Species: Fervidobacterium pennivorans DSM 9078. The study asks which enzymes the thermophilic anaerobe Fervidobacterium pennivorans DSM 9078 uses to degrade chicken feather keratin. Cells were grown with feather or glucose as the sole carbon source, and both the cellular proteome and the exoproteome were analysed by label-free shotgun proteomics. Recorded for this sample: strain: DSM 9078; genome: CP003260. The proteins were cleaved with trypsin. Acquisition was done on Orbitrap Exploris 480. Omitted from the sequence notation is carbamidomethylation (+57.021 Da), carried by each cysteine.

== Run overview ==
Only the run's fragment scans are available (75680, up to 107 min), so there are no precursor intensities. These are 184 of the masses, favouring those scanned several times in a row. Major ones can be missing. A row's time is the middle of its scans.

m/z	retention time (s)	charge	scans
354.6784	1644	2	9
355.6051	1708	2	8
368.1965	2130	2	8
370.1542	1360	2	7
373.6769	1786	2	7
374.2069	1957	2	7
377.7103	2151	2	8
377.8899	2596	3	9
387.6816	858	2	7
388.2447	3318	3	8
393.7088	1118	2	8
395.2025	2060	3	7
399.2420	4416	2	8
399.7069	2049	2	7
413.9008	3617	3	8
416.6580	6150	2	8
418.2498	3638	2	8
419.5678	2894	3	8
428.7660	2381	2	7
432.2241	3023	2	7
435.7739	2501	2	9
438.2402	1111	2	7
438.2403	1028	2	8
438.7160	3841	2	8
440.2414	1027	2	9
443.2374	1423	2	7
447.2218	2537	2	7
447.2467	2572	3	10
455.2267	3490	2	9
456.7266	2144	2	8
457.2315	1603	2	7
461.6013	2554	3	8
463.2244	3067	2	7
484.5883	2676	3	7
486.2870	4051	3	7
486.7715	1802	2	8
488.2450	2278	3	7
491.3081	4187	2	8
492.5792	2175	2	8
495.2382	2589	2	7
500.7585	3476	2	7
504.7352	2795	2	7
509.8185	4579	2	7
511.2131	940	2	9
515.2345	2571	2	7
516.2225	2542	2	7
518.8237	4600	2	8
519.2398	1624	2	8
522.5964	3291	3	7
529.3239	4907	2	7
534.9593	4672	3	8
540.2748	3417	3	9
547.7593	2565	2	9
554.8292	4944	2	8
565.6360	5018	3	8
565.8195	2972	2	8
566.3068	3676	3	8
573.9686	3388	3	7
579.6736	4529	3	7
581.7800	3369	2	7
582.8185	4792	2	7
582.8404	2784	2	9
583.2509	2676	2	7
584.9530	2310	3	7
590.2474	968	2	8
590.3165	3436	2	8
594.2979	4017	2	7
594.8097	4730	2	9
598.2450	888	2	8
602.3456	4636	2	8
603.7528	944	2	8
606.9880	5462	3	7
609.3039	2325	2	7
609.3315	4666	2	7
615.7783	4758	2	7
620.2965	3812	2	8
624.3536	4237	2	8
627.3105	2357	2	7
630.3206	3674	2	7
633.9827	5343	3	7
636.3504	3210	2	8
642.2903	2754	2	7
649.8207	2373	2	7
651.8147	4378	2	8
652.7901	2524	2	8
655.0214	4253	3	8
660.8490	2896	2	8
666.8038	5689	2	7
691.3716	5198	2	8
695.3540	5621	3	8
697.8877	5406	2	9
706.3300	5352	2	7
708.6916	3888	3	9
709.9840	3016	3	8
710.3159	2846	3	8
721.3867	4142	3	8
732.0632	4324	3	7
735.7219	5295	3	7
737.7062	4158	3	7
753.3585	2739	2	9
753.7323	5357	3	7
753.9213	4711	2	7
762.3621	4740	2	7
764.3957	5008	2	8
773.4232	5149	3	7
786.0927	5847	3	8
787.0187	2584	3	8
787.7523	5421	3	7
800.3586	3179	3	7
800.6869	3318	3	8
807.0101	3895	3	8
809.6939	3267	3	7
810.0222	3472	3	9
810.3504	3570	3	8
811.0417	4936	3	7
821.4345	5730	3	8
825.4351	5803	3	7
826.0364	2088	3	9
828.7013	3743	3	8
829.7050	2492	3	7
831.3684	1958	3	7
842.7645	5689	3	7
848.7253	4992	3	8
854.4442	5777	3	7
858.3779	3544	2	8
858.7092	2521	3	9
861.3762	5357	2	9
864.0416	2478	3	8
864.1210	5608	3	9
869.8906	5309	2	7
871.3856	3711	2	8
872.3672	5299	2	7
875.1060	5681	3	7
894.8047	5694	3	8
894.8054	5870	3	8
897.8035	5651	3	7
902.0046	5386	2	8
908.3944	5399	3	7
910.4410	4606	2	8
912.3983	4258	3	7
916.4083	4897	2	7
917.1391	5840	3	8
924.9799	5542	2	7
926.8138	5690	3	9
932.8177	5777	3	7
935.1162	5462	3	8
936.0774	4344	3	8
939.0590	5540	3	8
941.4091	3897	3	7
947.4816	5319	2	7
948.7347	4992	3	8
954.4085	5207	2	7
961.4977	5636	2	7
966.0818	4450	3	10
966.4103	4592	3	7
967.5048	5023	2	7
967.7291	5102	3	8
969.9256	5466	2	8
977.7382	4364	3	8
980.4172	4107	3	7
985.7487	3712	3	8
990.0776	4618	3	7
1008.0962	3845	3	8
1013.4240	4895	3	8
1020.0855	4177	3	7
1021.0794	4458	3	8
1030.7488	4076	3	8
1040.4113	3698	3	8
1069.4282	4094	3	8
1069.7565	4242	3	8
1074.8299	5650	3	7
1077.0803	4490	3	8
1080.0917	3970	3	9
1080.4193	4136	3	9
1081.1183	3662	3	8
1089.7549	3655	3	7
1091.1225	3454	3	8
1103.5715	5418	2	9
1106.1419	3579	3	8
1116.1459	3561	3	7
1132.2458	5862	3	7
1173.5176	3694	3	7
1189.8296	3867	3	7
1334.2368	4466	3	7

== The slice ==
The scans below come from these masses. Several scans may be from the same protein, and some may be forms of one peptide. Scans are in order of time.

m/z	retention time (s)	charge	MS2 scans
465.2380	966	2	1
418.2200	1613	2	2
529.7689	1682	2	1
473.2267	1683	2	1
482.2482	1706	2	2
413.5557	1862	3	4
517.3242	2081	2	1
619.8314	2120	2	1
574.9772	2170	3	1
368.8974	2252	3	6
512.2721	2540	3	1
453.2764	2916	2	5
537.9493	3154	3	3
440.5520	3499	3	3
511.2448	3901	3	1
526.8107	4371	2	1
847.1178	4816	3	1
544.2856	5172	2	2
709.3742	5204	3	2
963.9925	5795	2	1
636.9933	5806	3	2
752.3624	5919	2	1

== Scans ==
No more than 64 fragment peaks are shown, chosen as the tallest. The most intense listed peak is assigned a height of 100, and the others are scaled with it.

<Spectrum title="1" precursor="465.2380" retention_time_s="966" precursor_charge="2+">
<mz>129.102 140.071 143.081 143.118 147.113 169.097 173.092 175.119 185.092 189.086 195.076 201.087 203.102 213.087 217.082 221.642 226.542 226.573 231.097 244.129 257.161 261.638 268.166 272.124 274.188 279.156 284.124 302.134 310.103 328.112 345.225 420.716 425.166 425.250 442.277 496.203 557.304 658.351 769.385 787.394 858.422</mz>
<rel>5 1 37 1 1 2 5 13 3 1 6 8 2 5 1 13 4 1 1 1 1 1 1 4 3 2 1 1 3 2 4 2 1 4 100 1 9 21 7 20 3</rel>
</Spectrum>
Labelled peaks:
143.081 → b2
169.097 → internal PA
173.092 → internal AE-CO
175.119 → y1
185.092 → internal DP-CO
189.086 → internal TD-CO
201.087 → internal AE
203.102 → internal ET-CO
213.087 → internal DP
217.082 → internal TD
221.642 → y4++
231.097 → internal ET
244.129 → a3
257.161 → y2-NH3
268.166 → internal PAV
272.124 → b3
274.188 → y2
279.156 → y5++
284.124 → internal DPA
302.134 → internal AET
345.225 → y3
420.716 → y8-H2O++
425.250 → y4-NH3
442.277 → y4
557.304 → y5
658.351 → y6
769.385 → y7-H2O
787.394 → y7
Shortlist: {"AAETDPAVR": "99%"}

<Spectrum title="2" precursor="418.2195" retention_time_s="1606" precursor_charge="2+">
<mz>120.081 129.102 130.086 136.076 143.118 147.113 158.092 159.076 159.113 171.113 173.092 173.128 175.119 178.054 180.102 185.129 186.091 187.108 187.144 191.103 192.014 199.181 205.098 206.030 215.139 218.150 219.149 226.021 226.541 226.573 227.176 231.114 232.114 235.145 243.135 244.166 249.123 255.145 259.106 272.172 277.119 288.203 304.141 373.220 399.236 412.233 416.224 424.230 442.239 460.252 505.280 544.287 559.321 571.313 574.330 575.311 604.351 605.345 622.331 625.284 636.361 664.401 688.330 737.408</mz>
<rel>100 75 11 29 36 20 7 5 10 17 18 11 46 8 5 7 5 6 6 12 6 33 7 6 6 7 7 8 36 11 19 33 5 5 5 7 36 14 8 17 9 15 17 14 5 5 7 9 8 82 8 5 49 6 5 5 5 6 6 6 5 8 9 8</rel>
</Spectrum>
Labelled peaks:
120.081 → imm. F
158.092 → y1-NH3
175.119 → y1
249.123 → a2
255.145 → y2-NH3
259.106 → b2-H2O
272.172 → y2
277.119 → b2
373.220 → y3
442.239 → y4-H2O
460.252 → y4
559.321 → y5
Shortlist: {"EFVSTPR": "99%"}

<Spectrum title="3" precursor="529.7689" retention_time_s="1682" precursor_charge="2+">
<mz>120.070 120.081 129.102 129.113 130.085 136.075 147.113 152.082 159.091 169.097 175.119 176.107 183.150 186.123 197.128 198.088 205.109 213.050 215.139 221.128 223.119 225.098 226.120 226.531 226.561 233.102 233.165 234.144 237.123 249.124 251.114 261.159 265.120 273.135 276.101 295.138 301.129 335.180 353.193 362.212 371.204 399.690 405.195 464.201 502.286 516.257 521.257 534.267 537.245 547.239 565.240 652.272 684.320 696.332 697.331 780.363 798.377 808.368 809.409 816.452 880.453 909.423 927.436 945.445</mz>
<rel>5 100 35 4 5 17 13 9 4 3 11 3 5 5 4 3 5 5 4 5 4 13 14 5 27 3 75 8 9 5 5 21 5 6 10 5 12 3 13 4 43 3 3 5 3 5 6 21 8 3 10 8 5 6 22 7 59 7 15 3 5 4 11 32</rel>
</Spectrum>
Labelled peaks:
120.081 → imm. F
129.102 → y1-H2O
130.085 → y1-NH3
136.075 → imm. Y
147.113 → y1
221.128 → internal FT-CO
225.098 → internal HS
233.165 → a2
234.144 → y2
237.123 → internal TY-CO
249.124 → internal FT
261.159 → b2
265.120 → internal TY
273.135 → internal YH-CO
301.129 → internal YH
353.193 → y3-H2O
371.204 → y3
399.690 → y6++
516.257 → y4-H2O
521.257 → p-NH3++
534.267 → y4
565.240 → internal TYYH
697.331 → y5
780.363 → y6-H2O
798.377 → y6
927.436 → y7-H2O
945.445 → y7
Shortlist: {"IFTYYHSK": "99%"}

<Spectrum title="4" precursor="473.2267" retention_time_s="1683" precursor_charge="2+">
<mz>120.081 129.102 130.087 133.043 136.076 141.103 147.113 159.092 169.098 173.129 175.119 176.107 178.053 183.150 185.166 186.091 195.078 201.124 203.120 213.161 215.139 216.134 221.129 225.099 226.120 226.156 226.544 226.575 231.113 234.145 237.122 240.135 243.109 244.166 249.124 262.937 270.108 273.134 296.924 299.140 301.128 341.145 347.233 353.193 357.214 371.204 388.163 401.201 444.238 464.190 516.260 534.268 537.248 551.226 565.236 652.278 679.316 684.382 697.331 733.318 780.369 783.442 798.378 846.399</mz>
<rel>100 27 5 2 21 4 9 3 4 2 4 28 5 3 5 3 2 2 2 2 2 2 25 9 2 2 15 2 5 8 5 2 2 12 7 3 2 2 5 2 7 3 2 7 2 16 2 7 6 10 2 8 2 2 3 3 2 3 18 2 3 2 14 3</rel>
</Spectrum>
Relative to scan 3, this peptide measures about 113.08 Da lighter. The peaks in common include that scan's y1, y2, y3, y4, y5 and y6.
Labelled peaks:
120.081 → imm. F
129.102 → y1-H2O
130.087 → y1-NH3
136.076 → imm. Y
147.113 → y1
216.134 → y2-H2O
221.129 → a2
225.099 → internal HS
231.113 → b2-H2O
234.145 → y2
249.124 → b2
273.134 → internal YH-CO
301.128 → internal YH
353.193 → y3-H2O
371.204 → y3
388.163 → internal YHS
464.190 → internal YYH
516.260 → y4-H2O
534.268 → y4
551.226 → internal YYHS
565.236 → internal TYYH
679.316 → y5-H2O
697.331 → y5
780.369 → y6-H2O
798.378 → y6
Shortlist: {"FTYYHSK": "99%"}

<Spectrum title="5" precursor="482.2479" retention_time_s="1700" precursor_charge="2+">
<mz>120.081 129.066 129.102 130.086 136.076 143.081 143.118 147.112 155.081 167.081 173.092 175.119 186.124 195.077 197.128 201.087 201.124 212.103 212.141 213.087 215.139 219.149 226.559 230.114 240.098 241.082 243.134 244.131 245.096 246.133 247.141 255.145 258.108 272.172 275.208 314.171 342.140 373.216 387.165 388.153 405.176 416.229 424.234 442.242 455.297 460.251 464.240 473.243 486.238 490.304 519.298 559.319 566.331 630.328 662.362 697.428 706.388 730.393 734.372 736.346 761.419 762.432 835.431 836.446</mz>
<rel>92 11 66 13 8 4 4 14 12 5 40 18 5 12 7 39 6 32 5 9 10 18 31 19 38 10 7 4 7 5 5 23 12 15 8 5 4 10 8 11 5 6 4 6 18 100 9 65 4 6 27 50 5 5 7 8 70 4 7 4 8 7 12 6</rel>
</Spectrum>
Compared with scan 2, the neutral mass is about 128.06 Da heavier. Recurring here: that scan's y1, y2, y3, y4 and y5. Moved by the same mass: that scan's b2 to 405.176 (b3 here).
Labelled peaks:
120.081 → imm. F
175.119 → y1
230.114 → a2
240.098 → b2-H2O
241.082 → b2-NH3
255.145 → y2-NH3
258.108 → b2
272.172 → y2
373.216 → y3
387.165 → b3-H2O
388.153 → b3-NH3
405.176 → b3
442.242 → y4-H2O
460.251 → y4
473.243 → p-H2O++
486.238 → b4-H2O
559.319 → y5
706.388 → y6
835.431 → y7
Shortlist: {"QEFVSTPR": "99%"}

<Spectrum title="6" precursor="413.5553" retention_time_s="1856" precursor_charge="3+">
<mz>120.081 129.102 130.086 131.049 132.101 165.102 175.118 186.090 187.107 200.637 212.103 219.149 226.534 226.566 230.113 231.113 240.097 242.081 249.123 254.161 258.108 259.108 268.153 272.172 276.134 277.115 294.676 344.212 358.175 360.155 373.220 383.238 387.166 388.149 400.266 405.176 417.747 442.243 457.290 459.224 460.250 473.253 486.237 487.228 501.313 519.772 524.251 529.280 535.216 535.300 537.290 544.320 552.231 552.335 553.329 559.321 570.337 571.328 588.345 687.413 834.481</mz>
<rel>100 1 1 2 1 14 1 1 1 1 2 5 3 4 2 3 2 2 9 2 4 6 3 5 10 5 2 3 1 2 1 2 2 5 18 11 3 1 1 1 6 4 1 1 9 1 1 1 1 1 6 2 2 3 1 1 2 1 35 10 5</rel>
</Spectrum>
Labelled peaks:
120.081 → imm. F
129.102 → y1-H2O
130.086 → y1-NH3
187.107 → internal VS
200.637 → y3++
230.113 → internal QE-CO
240.097 → internal QE-H2O
254.161 → internal PR
258.108 → internal QE
259.108 → b2-NH3
276.134 → b2
294.676 → y5++
344.212 → y6++
383.238 → y3-NH3
387.166 → b3-H2O
388.149 → b3-NH3
400.266 → y3
405.176 → b3
417.747 → y7++
442.243 → internal STPR
501.313 → y4
535.216 → b4-NH3
537.290 → y9-H2O++
570.337 → y5-H2O
588.345 → y5
687.413 → y6
834.481 → y7
Shortlist: {"FQEFVSTPRK": "99%"}

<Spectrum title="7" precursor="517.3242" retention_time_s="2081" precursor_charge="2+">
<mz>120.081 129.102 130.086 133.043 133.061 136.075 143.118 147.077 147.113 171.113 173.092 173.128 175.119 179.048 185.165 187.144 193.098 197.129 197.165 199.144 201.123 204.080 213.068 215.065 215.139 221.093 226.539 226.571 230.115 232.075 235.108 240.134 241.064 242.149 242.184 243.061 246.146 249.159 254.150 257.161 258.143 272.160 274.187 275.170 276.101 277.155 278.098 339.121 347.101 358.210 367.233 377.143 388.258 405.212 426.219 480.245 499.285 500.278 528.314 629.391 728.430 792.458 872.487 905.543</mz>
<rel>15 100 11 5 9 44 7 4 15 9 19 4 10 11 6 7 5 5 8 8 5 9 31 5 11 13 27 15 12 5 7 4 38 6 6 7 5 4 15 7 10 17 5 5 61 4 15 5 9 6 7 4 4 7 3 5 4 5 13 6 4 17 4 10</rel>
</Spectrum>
Labelled peaks:
129.102 → y1-H2O
130.086 → y1-NH3
136.075 → imm. Y
147.113 → y1
242.184 → b2
257.161 → y2-H2O
258.143 → y2-NH3
275.170 → y2
388.258 → y3
499.285 → y4-NH3
629.391 → y5
792.458 → y6
905.543 → y7
Shortlist: {"KLYLQIQK": "90%"}

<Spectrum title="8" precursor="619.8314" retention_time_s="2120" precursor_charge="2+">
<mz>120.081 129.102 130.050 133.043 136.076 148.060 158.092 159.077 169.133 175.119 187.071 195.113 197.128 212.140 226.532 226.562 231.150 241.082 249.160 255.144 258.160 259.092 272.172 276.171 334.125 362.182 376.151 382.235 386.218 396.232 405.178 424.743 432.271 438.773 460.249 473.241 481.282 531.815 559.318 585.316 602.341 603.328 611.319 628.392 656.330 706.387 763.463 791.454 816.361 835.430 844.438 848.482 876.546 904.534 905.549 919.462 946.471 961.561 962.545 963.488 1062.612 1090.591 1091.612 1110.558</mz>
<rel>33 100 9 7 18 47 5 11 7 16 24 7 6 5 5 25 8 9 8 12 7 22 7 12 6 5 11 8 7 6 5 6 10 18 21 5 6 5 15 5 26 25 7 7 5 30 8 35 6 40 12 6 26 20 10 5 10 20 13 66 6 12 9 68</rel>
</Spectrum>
Against scan 5, the neutral mass is about 275.17 Da heavier. Shared peaks include that scan's y1, y2, y4, y5, y6 and y7.
Labelled peaks:
120.081 → imm. F
158.092 → y1-NH3
175.119 → y1
255.144 → y2-NH3
258.160 → b2-H2O
272.172 → y2
276.171 → b2
386.218 → b3-H2O
405.178 → internal FQE
460.249 → y4
473.241 → y8-H2O++
559.318 → y5
611.319 → p-NH3++
706.387 → y6
835.430 → y7
963.488 → y8
1110.558 → y9
Shortlist: {"KFQEFVSTPR": "99%"}

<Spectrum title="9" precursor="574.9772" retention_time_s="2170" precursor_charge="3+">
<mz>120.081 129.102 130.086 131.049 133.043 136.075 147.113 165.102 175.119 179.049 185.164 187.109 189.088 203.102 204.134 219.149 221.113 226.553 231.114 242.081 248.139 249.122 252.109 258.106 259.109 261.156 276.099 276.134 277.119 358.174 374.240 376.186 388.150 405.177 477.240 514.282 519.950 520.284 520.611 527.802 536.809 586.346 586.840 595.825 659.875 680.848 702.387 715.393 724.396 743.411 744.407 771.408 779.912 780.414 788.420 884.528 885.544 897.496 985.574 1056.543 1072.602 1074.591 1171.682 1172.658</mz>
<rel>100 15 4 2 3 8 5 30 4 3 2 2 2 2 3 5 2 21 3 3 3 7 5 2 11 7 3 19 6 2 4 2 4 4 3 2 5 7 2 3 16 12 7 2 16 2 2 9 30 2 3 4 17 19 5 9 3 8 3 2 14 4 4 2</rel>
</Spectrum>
Compared with scan 6, the neutral mass is about 484.27 Da heavier. The peaks in common include that scan's b2 and b3. Moved by the same mass, divided by the ion's charge: that scan's y3 to 884.528 (y8 here), y4 to 985.574 (y9 here), y5 to 1072.602 (y10 here), y5++ to 536.809 (y10++ here), y6 to 1171.682 (y11 here).
Labelled peaks:
120.081 → imm. F
129.102 → y1-H2O
130.086 → y1-NH3
147.113 → y1
187.109 → y2-NH3
189.088 → internal ST
204.134 → y2
248.139 → a2
249.122 → internal EF-CO
258.106 → internal QE
259.109 → b2-NH3
261.156 → y3
276.134 → b2
277.119 → internal EF
358.174 → internal EFV-H2O
374.240 → y4
376.186 → internal EFV
388.150 → b3-NH3
405.177 → b3
527.802 → y10-H2O++
536.809 → y10++
586.346 → y11++
659.875 → y12++
715.393 → y13-H2O++
724.396 → y13++
779.912 → b14-H2O++
780.414 → b14-H2O++ M+1
788.420 → y14++
884.528 → y8
985.574 → y9
1072.602 → y10
1171.682 → y11
Shortlist: {"FQEFVSTPRKELGGK": "99%"}

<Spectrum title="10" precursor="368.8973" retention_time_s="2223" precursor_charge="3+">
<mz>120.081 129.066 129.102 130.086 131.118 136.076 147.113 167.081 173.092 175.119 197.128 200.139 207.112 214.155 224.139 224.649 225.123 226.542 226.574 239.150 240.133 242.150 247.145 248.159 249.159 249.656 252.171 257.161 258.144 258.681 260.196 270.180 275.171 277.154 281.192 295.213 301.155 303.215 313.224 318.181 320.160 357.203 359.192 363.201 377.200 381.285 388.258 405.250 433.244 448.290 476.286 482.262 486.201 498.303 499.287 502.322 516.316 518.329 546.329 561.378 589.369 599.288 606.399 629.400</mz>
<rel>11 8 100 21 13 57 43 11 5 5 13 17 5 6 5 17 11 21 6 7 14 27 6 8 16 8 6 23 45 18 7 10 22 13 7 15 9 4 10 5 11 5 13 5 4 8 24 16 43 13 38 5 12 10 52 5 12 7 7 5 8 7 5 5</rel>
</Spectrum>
Compared with scan 7, the neutral mass is about 71.04 Da heavier. The peaks in common include that scan's y1, y2, y3 and y5. Moved by the same mass: scan 7's b2 to 313.224 (b3 here).
Labelled peaks:
129.102 → y1-H2O
130.086 → y1-NH3
136.076 → imm. Y
147.113 → y1
200.139 → b2
257.161 → y2-H2O
258.144 → y2-NH3
275.171 → y2
295.213 → b3-H2O
313.224 → b3
388.258 → y3
405.250 → internal KLY
448.290 → a4
476.286 → b4
498.303 → y4-H2O
499.287 → y4-NH3
516.316 → y4
561.378 → a5
589.369 → b5
629.400 → y5
Shortlist: {"AKLYLQIQK": "99%"}

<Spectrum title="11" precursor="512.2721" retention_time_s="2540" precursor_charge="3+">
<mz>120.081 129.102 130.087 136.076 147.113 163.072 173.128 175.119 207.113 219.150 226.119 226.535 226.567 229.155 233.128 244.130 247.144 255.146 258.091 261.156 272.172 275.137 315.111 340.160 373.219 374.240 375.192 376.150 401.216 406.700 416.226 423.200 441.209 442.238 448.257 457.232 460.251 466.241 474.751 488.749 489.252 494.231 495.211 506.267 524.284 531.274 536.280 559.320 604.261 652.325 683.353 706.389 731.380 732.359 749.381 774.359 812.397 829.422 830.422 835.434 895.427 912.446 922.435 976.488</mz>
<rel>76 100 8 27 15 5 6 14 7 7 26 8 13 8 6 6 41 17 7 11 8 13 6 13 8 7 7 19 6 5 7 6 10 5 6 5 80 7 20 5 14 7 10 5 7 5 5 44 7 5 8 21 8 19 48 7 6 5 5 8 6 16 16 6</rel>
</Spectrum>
Against scan 8, this peptide measures about 296.15 Da heavier. Recurring here: that scan's y1, y2, y4, y5, y6 and y7.
Labelled peaks:
120.081 → imm. F
175.119 → y1
255.146 → y2-NH3
272.172 → y2
373.219 → y3
406.700 → b7-NH3++
442.238 → y4-H2O
460.251 → y4
488.749 → b8++
506.267 → p-H2O+++
559.320 → y5
683.353 → b6-NH3
706.389 → y6
812.397 → b7-NH3
829.422 → b7
830.422 → b7 M+1
835.434 → y7
976.488 → b8
Shortlist: {"[Gln->pyro-Glu]-QGKKFQEFVSTPR": "99%"}

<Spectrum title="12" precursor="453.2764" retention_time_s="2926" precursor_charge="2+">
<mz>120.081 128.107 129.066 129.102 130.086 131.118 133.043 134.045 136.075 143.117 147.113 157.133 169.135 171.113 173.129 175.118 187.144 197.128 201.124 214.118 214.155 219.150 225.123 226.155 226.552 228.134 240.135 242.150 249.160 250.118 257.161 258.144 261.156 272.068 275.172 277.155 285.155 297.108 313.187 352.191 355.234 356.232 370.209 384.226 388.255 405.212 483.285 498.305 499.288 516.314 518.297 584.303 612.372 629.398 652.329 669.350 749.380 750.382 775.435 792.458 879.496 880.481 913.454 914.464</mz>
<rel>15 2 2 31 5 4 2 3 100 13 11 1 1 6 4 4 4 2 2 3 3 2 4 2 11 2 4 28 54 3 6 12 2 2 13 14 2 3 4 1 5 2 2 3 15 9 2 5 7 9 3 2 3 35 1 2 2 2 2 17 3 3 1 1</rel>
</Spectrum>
Relative to scan 7, this peptide measures about 128.10 Da lighter. Recurring here: scan 7's y1, y2, y3, y5 and y6.
Labelled peaks:
129.102 → y1-H2O
130.086 → y1-NH3
136.075 → imm. Y
147.113 → y1
214.155 → internal LQ-CO
242.150 → internal LQ
249.160 → a2
257.161 → y2-H2O
258.144 → y2-NH3
275.172 → y2
277.155 → b2
355.234 → internal LQI
370.209 → internal QIQ
388.255 → y3
405.212 → internal YLQ
498.305 → y4-H2O
499.288 → y4-NH3
516.314 → y4
518.297 → b4
612.372 → y5-NH3
629.398 → y5
775.435 → y6-NH3
792.458 → y6
Shortlist: {"LYLQIQK": "99%"}

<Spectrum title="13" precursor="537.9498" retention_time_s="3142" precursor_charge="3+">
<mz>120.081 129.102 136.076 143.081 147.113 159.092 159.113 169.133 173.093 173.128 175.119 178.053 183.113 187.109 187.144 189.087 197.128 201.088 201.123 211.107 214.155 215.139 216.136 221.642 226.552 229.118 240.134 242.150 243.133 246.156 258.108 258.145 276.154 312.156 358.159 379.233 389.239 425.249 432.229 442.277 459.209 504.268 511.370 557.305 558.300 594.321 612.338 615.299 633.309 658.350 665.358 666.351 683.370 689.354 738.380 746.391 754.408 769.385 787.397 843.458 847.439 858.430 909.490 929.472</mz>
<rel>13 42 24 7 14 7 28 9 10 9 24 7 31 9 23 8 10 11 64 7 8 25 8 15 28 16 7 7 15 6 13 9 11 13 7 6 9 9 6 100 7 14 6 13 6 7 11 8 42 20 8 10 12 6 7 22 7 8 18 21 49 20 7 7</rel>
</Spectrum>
Against scan 1, this peptide measures about 682.37 Da heavier. Recurring here: scan 1's y1, y4, y4++, y5, y6 and y7.
Labelled peaks:
175.119 → y1
214.155 → a2
221.642 → y4++
242.150 → b2
425.249 → y4-NH3
442.277 → y4
557.305 → y5
594.321 → b5-H2O
612.338 → b5
658.350 → y6
665.358 → b6-H2O
666.351 → b6-NH3
683.370 → b6
754.408 → b7
769.385 → y7-H2O
787.397 → y7
858.430 → y8
929.472 → y9
Shortlist: {"QLIEQAAAETDPAVR": "99%"}

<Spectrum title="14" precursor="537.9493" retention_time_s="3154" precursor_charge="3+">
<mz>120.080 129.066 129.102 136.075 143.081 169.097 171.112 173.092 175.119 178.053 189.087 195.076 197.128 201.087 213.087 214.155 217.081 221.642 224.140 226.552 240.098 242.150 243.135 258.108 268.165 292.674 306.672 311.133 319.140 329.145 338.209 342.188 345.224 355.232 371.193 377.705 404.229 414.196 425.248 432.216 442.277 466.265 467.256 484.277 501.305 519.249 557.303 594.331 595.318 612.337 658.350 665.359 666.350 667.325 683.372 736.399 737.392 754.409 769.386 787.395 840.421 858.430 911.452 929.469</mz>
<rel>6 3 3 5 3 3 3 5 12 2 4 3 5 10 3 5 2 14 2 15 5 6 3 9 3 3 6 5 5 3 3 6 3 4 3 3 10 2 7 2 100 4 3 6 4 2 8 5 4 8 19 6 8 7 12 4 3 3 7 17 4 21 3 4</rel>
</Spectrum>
Same precursor as scan 13 and at about the same time. The peaks in common include that scan's y1, y4, y4++, y5, y6, y7, y8 and y9.
Labelled peaks:
143.081 → internal AA
169.097 → internal PA
171.112 → internal AV
173.092 → internal AE-CO
175.119 → y1
189.087 → internal TD-CO
201.087 → internal AE
213.087 → internal DP
214.155 → a2
217.081 → internal TD
221.642 → y4++
224.140 → b2-H2O
240.098 → internal EQ-H2O
242.150 → b2
243.135 → internal IE
258.108 → internal EQ
268.165 → internal PAV
311.133 → internal EQA-H2O
329.145 → internal EQA
338.209 → b3-NH3
345.224 → y3
355.232 → b3
371.193 → internal IEQ
425.248 → y4-NH3
442.277 → y4
466.265 → b4-H2O
484.277 → b4
557.303 → y5
612.337 → b5
658.350 → y6
665.359 → b6-H2O
666.350 → b6-NH3
683.372 → b6
736.399 → b7-H2O
754.409 → b7
769.386 → y7-H2O
787.395 → y7
840.421 → y8-H2O
858.430 → y8
911.452 → y9-H2O
929.469 → y9
Shortlist: {"QLIEQAAAETDPAVR": "99%"}

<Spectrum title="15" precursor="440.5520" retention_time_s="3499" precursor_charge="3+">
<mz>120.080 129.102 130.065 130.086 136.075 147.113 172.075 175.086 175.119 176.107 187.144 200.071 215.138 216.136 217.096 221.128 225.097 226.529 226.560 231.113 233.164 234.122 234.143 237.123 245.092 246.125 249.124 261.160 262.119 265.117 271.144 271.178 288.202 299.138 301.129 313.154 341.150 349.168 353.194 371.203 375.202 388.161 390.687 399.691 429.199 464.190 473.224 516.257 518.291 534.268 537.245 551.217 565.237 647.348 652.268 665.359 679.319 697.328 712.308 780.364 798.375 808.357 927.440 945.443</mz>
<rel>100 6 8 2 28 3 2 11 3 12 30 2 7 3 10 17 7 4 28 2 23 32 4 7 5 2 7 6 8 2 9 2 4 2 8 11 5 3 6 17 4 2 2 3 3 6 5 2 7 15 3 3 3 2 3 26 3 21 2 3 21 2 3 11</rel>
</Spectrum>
Relative to scan 3, this peptide measures about 261.11 Da heavier. The peaks in common include that scan's y1, y2, y3, y4, y5, y6, y6++ and y7.
Labelled peaks:
120.080 → imm. F
129.102 → y1-H2O
130.086 → y1-NH3
136.075 → imm. Y
147.113 → y1
216.136 → y2-H2O
221.128 → internal FT-CO
225.097 → internal HS
231.113 → internal FT-H2O
233.164 → internal FI-CO
234.122 → a2
234.143 → y2
237.123 → internal TY-CO
245.092 → b2-NH3
249.124 → internal FT
261.160 → internal FI
262.119 → b2
265.117 → internal TY
301.129 → internal YH
349.168 → y5++
353.194 → y3-H2O
371.203 → y3
375.202 → b3
388.161 → internal YHS
390.687 → y6-H2O++
399.691 → y6++
464.190 → internal YYH
473.224 → y7++
516.257 → y4-H2O
534.268 → y4
565.237 → internal TYYH
679.319 → y5-H2O
697.328 → y5
780.364 → y6-H2O
798.375 → y6
927.440 → y7-H2O
945.443 → y7
Shortlist: {"NFIFTYYHSK": "99%"}

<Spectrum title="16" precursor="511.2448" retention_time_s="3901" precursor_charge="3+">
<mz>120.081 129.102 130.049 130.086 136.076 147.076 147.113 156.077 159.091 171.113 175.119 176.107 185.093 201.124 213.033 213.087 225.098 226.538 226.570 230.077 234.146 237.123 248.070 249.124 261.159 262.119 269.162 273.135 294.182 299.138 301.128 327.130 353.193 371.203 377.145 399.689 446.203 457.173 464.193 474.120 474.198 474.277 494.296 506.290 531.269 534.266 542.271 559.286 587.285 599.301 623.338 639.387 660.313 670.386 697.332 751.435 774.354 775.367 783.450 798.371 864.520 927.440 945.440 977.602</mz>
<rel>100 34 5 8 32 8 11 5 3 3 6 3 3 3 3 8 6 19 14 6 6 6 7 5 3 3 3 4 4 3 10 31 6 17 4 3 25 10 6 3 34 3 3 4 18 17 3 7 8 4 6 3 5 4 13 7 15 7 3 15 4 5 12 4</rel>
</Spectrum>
Compared with scan 15, the neutral mass is about 212.08 Da heavier. Recurring here: scan 15's y1, y2, y3, y4, y5, y6, y6++ and y7. Moved by the same mass: scan 15's b2 to 474.198 (b4 here), b3 to 587.285 (b5 here).
Labelled peaks:
120.081 → imm. F
129.102 → y1-H2O
130.086 → y1-NH3
136.076 → imm. Y
147.113 → y1
185.093 → a2
213.087 → b2
225.098 → internal HS
230.077 → internal DN
234.146 → y2
249.124 → internal FT
261.159 → internal FI
262.119 → internal NF
273.135 → internal YH-CO
299.138 → a3
301.128 → internal YH
327.130 → b3
353.193 → y3-H2O
371.203 → y3
377.145 → internal DNF
399.689 → y6++
446.203 → a4
457.173 → b4-NH3
464.193 → internal YYH
474.198 → b4
534.266 → y4
559.286 → a5
587.285 → b5
660.313 → y10++
697.332 → y5
798.371 → y6
927.440 → y7-H2O
945.440 → y7
Shortlist: {"PDNFIFTYYHSK": "99%"}

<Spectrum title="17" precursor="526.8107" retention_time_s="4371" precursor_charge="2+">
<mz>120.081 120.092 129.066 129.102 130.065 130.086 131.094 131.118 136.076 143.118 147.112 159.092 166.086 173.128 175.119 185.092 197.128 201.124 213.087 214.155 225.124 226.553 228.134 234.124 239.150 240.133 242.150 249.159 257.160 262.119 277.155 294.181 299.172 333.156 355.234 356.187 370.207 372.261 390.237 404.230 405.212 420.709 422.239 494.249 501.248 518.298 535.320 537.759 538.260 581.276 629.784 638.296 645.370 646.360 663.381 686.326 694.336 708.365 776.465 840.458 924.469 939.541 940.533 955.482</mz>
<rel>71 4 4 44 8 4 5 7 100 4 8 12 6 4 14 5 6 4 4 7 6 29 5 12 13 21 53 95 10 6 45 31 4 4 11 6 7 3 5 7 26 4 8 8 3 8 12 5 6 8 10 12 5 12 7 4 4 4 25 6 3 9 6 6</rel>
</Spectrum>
Against scan 12, this peptide measures about 147.07 Da heavier. The peaks in common include scan 12's b2 and b4. Shifted by that mass: that scan's y1 to 294.181 (y2 here), y2 to 422.239 (y3 here), y3 to 535.320 (y4 here), y4 to 663.381 (y5 here), y5 to 776.465 (y6 here).
Labelled peaks:
120.081 → imm. F
136.076 → imm. Y
166.086 → y1
214.155 → internal LQ-CO
242.150 → internal LQ
249.159 → a2
257.160 → internal QK
277.155 → b2
294.181 → y2
355.234 → internal LQI
370.207 → internal QIQ
390.237 → b3
404.230 → y3-H2O
405.212 → y3-NH3
422.239 → y3
518.298 → b4
535.320 → y4
646.360 → y5-NH3
663.381 → y5
776.465 → y6
Shortlist: {"LYLQIQKF": "99%"}

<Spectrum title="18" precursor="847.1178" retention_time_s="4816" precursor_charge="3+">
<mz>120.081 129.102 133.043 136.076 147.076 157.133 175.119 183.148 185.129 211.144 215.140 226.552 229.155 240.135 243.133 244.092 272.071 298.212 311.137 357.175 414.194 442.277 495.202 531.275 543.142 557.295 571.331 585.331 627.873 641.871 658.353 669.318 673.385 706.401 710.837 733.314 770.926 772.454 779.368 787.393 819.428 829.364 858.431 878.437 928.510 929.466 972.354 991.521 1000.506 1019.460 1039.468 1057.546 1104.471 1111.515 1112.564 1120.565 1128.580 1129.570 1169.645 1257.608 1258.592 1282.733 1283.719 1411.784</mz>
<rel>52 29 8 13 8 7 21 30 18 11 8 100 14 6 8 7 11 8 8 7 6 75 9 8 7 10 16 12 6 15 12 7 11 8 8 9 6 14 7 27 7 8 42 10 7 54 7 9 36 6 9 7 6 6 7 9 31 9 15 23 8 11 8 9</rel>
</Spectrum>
Compared with scan 13, the neutral mass is about 927.50 Da heavier. The peaks in common include scan 13's y1, y4, y6, y7, y8 and y9. Shifted by that mass: scan 13's b2 to 1169.645 (b11 here).
Labelled peaks:
175.119 → y1
215.140 → internal EL-CO
240.135 → b2-H2O
243.133 → internal EL
244.092 → internal DQ
357.175 → internal LDQ
442.277 → y4
585.331 → b11++
641.871 → b12++
658.353 → y6
706.401 → b13++
787.393 → y7
858.431 → y8
928.510 → b9
929.466 → y9
1000.506 → y10
1128.580 → y11
1169.645 → b11
1257.608 → y12
1282.733 → b12
1411.784 → b13
Shortlist: {"KELGGKSLDQLIEQAAAETDPAVR": "99%"}

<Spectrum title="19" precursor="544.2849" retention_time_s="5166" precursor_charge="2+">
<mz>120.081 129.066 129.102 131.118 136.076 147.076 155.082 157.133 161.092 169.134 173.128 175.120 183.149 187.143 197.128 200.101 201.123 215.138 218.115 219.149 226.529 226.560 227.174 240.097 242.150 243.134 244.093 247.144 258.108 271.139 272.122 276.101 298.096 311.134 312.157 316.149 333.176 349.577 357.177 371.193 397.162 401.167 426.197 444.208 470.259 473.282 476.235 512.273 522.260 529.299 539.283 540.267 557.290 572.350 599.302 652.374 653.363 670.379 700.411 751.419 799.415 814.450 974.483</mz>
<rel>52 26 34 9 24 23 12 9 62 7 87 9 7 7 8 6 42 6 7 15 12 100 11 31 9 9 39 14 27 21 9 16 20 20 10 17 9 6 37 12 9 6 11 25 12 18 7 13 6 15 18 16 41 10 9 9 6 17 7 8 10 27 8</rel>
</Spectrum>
Labelled peaks:
161.092 → y2
173.128 → a2
201.123 → b2
271.139 → y3-H2O
272.122 → y3-NH3
316.149 → b3
357.177 → internal LDQ
371.193 → internal IEQ
401.167 → y4-NH3
426.197 → b4-H2O
444.208 → b4
470.259 → internal LDQL
529.299 → a5
539.283 → b5-H2O
540.267 → b5-NH3
557.290 → b5
652.374 → b6-H2O
670.379 → b6
799.415 → b7
Shortlist: {"SLDQLIEQAA": "99%"}

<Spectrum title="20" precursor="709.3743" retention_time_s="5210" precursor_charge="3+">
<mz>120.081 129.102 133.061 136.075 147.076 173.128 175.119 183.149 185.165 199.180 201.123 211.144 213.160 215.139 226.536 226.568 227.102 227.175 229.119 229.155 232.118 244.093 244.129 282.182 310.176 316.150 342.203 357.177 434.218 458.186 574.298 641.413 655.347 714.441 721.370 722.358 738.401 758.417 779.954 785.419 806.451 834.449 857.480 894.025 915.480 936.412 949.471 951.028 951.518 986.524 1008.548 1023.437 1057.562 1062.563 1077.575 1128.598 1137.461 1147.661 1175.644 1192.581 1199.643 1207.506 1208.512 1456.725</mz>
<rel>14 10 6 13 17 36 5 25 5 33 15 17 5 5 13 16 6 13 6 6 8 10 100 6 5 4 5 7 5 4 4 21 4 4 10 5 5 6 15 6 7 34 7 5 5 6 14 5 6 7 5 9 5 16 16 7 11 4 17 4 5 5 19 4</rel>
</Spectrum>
Relative to scan 19, this peptide measures about 1038.55 Da heavier. Recurring here: that scan's b2 and b3. Shifted by that mass: that scan's y2 to 1199.643 (y12 here).
Labelled peaks:
129.102 → y1-H2O
173.128 → a2
201.123 → b2
316.150 → b3
641.413 → y6
655.347 → y13-H2O++
785.419 → y15++
857.480 → y8
986.524 → y9
1057.562 → y10
1128.598 → y11
1199.643 → y12
1456.725 → y14
Shortlist: {"SLDQLIEQAAAETDPAVRAK": "99%"}

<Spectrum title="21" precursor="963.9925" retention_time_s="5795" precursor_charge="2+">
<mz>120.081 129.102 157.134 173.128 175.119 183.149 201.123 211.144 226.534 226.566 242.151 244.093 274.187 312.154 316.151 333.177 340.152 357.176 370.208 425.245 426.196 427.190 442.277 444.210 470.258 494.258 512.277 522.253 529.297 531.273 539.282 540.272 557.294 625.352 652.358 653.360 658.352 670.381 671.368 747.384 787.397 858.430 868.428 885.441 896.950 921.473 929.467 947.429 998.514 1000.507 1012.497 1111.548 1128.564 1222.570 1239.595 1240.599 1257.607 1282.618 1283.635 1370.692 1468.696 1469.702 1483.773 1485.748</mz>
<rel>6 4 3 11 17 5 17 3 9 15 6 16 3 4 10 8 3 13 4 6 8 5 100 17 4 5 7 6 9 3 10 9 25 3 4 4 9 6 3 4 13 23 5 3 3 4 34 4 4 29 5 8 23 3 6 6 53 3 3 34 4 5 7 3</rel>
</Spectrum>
Compared with scan 20, this peptide measures about 199.13 Da lighter. Shared peaks include scan 20's b2 and b3. Shifted by that mass: scan 20's y6 to 442.277 (y4 here), y8 to 658.352 (y6 here), y9 to 787.397 (y7 here), y10 to 858.430 (y8 here), y11 to 929.467 (y9 here).
Labelled peaks:
173.128 → a2
175.119 → y1
201.123 → b2
244.093 → internal DQ
274.187 → y2
316.151 → b3
357.176 → internal LDQ
426.196 → b4-H2O
442.277 → y4
444.210 → b4
470.258 → internal LDQL
529.297 → a5
539.282 → b5-H2O
540.272 → b5-NH3
557.294 → b5
658.352 → y6
670.381 → b6
787.397 → y7
858.430 → y8
929.467 → y9
998.514 → b9
1000.507 → y10
1128.564 → y11
1239.595 → y12-H2O
1240.599 → y12-H2O M+1
1257.607 → y12
1370.692 → b13
1483.773 → y14
Shortlist: {"SLDQLIEQAAAETDPAVR": "99%"}
Another precursor seems to contribute: AIGAGLAMGIGAIGPGIGEGNVGAHAMDAIAR, 3+, precursor 963.50. Ions: b3 242.151, b5 370.208, y7 747.384, y10 1012.497, y15 1468.696

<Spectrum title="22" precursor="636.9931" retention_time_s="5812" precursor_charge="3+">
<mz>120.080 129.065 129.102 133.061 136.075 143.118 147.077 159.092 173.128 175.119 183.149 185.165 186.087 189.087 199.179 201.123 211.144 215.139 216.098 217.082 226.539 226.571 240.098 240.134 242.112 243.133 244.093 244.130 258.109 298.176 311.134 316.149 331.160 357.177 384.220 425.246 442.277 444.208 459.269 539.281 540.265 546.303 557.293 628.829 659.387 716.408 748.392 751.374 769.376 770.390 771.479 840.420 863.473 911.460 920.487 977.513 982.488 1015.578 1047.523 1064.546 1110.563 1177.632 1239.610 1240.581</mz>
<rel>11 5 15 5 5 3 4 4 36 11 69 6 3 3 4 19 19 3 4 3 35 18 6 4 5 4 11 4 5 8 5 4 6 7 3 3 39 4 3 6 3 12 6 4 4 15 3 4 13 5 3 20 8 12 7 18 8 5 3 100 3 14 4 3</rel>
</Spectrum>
Relative to scan 21, this peptide measures about 18.01 Da lighter. The peaks in common include scan 21's b2, b3, b4, b5, y1 and y4. Moved by the same mass: scan 21's y7 to 769.376, y8 to 840.420, y9 to 911.460, y10 to 982.488, y11 to 1110.563.
Labelled peaks:
173.128 → a2
175.119 → y1
201.123 → b2
316.149 → b3
357.177 → internal LDQ
425.246 → y4-NH3
442.277 → y4
444.208 → b4
539.281 → b5-H2O
540.265 → b5-NH3
557.293 → b5
751.374 → y7-H2O
769.376 → y7
840.420 → y8
911.460 → y9
982.488 → y10
1110.563 → y11
1239.610 → y12
Shortlist: {"SLDQLIEQAAAETD[Dehydrated]PAVR": "55%", "SLDQLIEQAAAET[Dehydrated]DPAVR": "25%", "SLDQLIEQAAAE[Dehydrated]TDPAVR": "10%"}
The fragments leave the site open.

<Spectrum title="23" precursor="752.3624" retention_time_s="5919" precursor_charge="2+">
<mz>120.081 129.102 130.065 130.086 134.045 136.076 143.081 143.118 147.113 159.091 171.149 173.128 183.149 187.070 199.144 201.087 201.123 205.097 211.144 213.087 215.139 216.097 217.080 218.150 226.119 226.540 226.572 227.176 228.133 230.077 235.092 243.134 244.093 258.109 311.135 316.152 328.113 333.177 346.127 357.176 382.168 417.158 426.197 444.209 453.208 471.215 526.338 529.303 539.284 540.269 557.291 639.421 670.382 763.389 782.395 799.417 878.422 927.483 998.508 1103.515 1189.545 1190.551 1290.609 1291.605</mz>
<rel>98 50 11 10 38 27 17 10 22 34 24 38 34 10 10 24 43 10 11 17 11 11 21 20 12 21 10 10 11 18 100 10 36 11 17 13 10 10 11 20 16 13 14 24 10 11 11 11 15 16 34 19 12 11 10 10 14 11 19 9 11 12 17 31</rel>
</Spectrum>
Compared with scan 19, this peptide measures about 416.15 Da heavier. The peaks in common include that scan's b2, b3, b4, b5, b6 and b7.
Labelled peaks:
134.045 → y1
173.128 → a2
201.123 → b2
217.080 → y2-H2O
235.092 → y2
316.152 → b3
346.127 → y3-H2O
357.176 → internal LDQ
417.158 → y4-H2O
426.197 → b4-H2O
444.209 → b4
539.284 → b5-H2O
540.269 → b5-NH3
557.291 → b5
670.382 → b6
782.395 → b7-NH3
799.417 → b7
927.483 → b8
998.508 → b9
Shortlist: {"SLDQLIEQAAAETD": "99%"}

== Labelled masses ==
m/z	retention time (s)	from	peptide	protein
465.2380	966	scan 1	AAETDPAVR	ABC-type dipeptide transport system, periplasmic component (H9UBI5)
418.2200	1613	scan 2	EFVSTPR	ABC-type dipeptide transport system, periplasmic component (H9UBI5)
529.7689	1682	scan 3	IFTYYHSK	ABC-type dipeptide transport system, periplasmic component (H9UBI5)
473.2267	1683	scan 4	FTYYHSK	ABC-type dipeptide transport system, periplasmic component (H9UBI5)
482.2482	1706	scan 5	QEFVSTPR	ABC-type dipeptide transport system, periplasmic component (H9UBI5)
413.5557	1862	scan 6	FQEFVSTPRK	ABC-type dipeptide transport system, periplasmic component (H9UBI5)
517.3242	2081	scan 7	KLYLQIQK	ABC-type dipeptide transport system, periplasmic component (H9UBI5)
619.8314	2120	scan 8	KFQEFVSTPR	ABC-type dipeptide transport system, periplasmic component (H9UBI5)
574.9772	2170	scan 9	FQEFVSTPRKELGGK	ABC-type dipeptide transport system, periplasmic component (H9UBI5)
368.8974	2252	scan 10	AKLYLQIQK	ABC-type dipeptide transport system, periplasmic component (H9UBI5)
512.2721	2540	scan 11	[Gln->pyro-Glu]-QGKKFQEFVSTPR	ABC-type dipeptide transport system, periplasmic component (H9UBI5)
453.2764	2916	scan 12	LYLQIQK	ABC-type dipeptide transport system, periplasmic component (H9UBI5)
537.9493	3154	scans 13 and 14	QLIEQAAAETDPAVR	ABC-type dipeptide transport system, periplasmic component (H9UBI5)
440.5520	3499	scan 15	NFIFTYYHSK	ABC-type dipeptide transport system, periplasmic component (H9UBI5)
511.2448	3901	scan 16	PDNFIFTYYHSK	ABC-type dipeptide transport system, periplasmic component (H9UBI5)
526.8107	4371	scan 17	LYLQIQKF	ABC-type dipeptide transport system, periplasmic component (H9UBI5)
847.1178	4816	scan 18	KELGGKSLDQLIEQAAAETDPAVR	ABC-type dipeptide transport system, periplasmic component (H9UBI5)
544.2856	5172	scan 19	SLDQLIEQAA	ABC-type dipeptide transport system, periplasmic component (H9UBI5)
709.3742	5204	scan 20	SLDQLIEQAAAETDPAVRAK	ABC-type dipeptide transport system, periplasmic component (H9UBI5)
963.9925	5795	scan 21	SLDQLIEQAAAETDPAVR	ABC-type dipeptide transport system, periplasmic component (H9UBI5)
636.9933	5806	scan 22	SLDQLIEQAAAETD[Dehydrated]PAVR (site uncertain)	ABC-type dipeptide transport system, periplasmic component (H9UBI5)
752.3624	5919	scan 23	SLDQLIEQAAAETD	ABC-type dipeptide transport system, periplasmic component (H9UBI5)

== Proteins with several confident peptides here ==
- Scans 1, 2, 3, 4, 5, 6, 7, 8, 9, 10, 11, 12, 13, 14, 15, 16, 17, 18, 19, 20, 21, 22 and 23: 21 peptides of ABC-type dipeptide transport system, periplasmic component (Ferpe_0761, H9UBI5). These scans cover residues 507-518 and 525-571 of its 615 residues.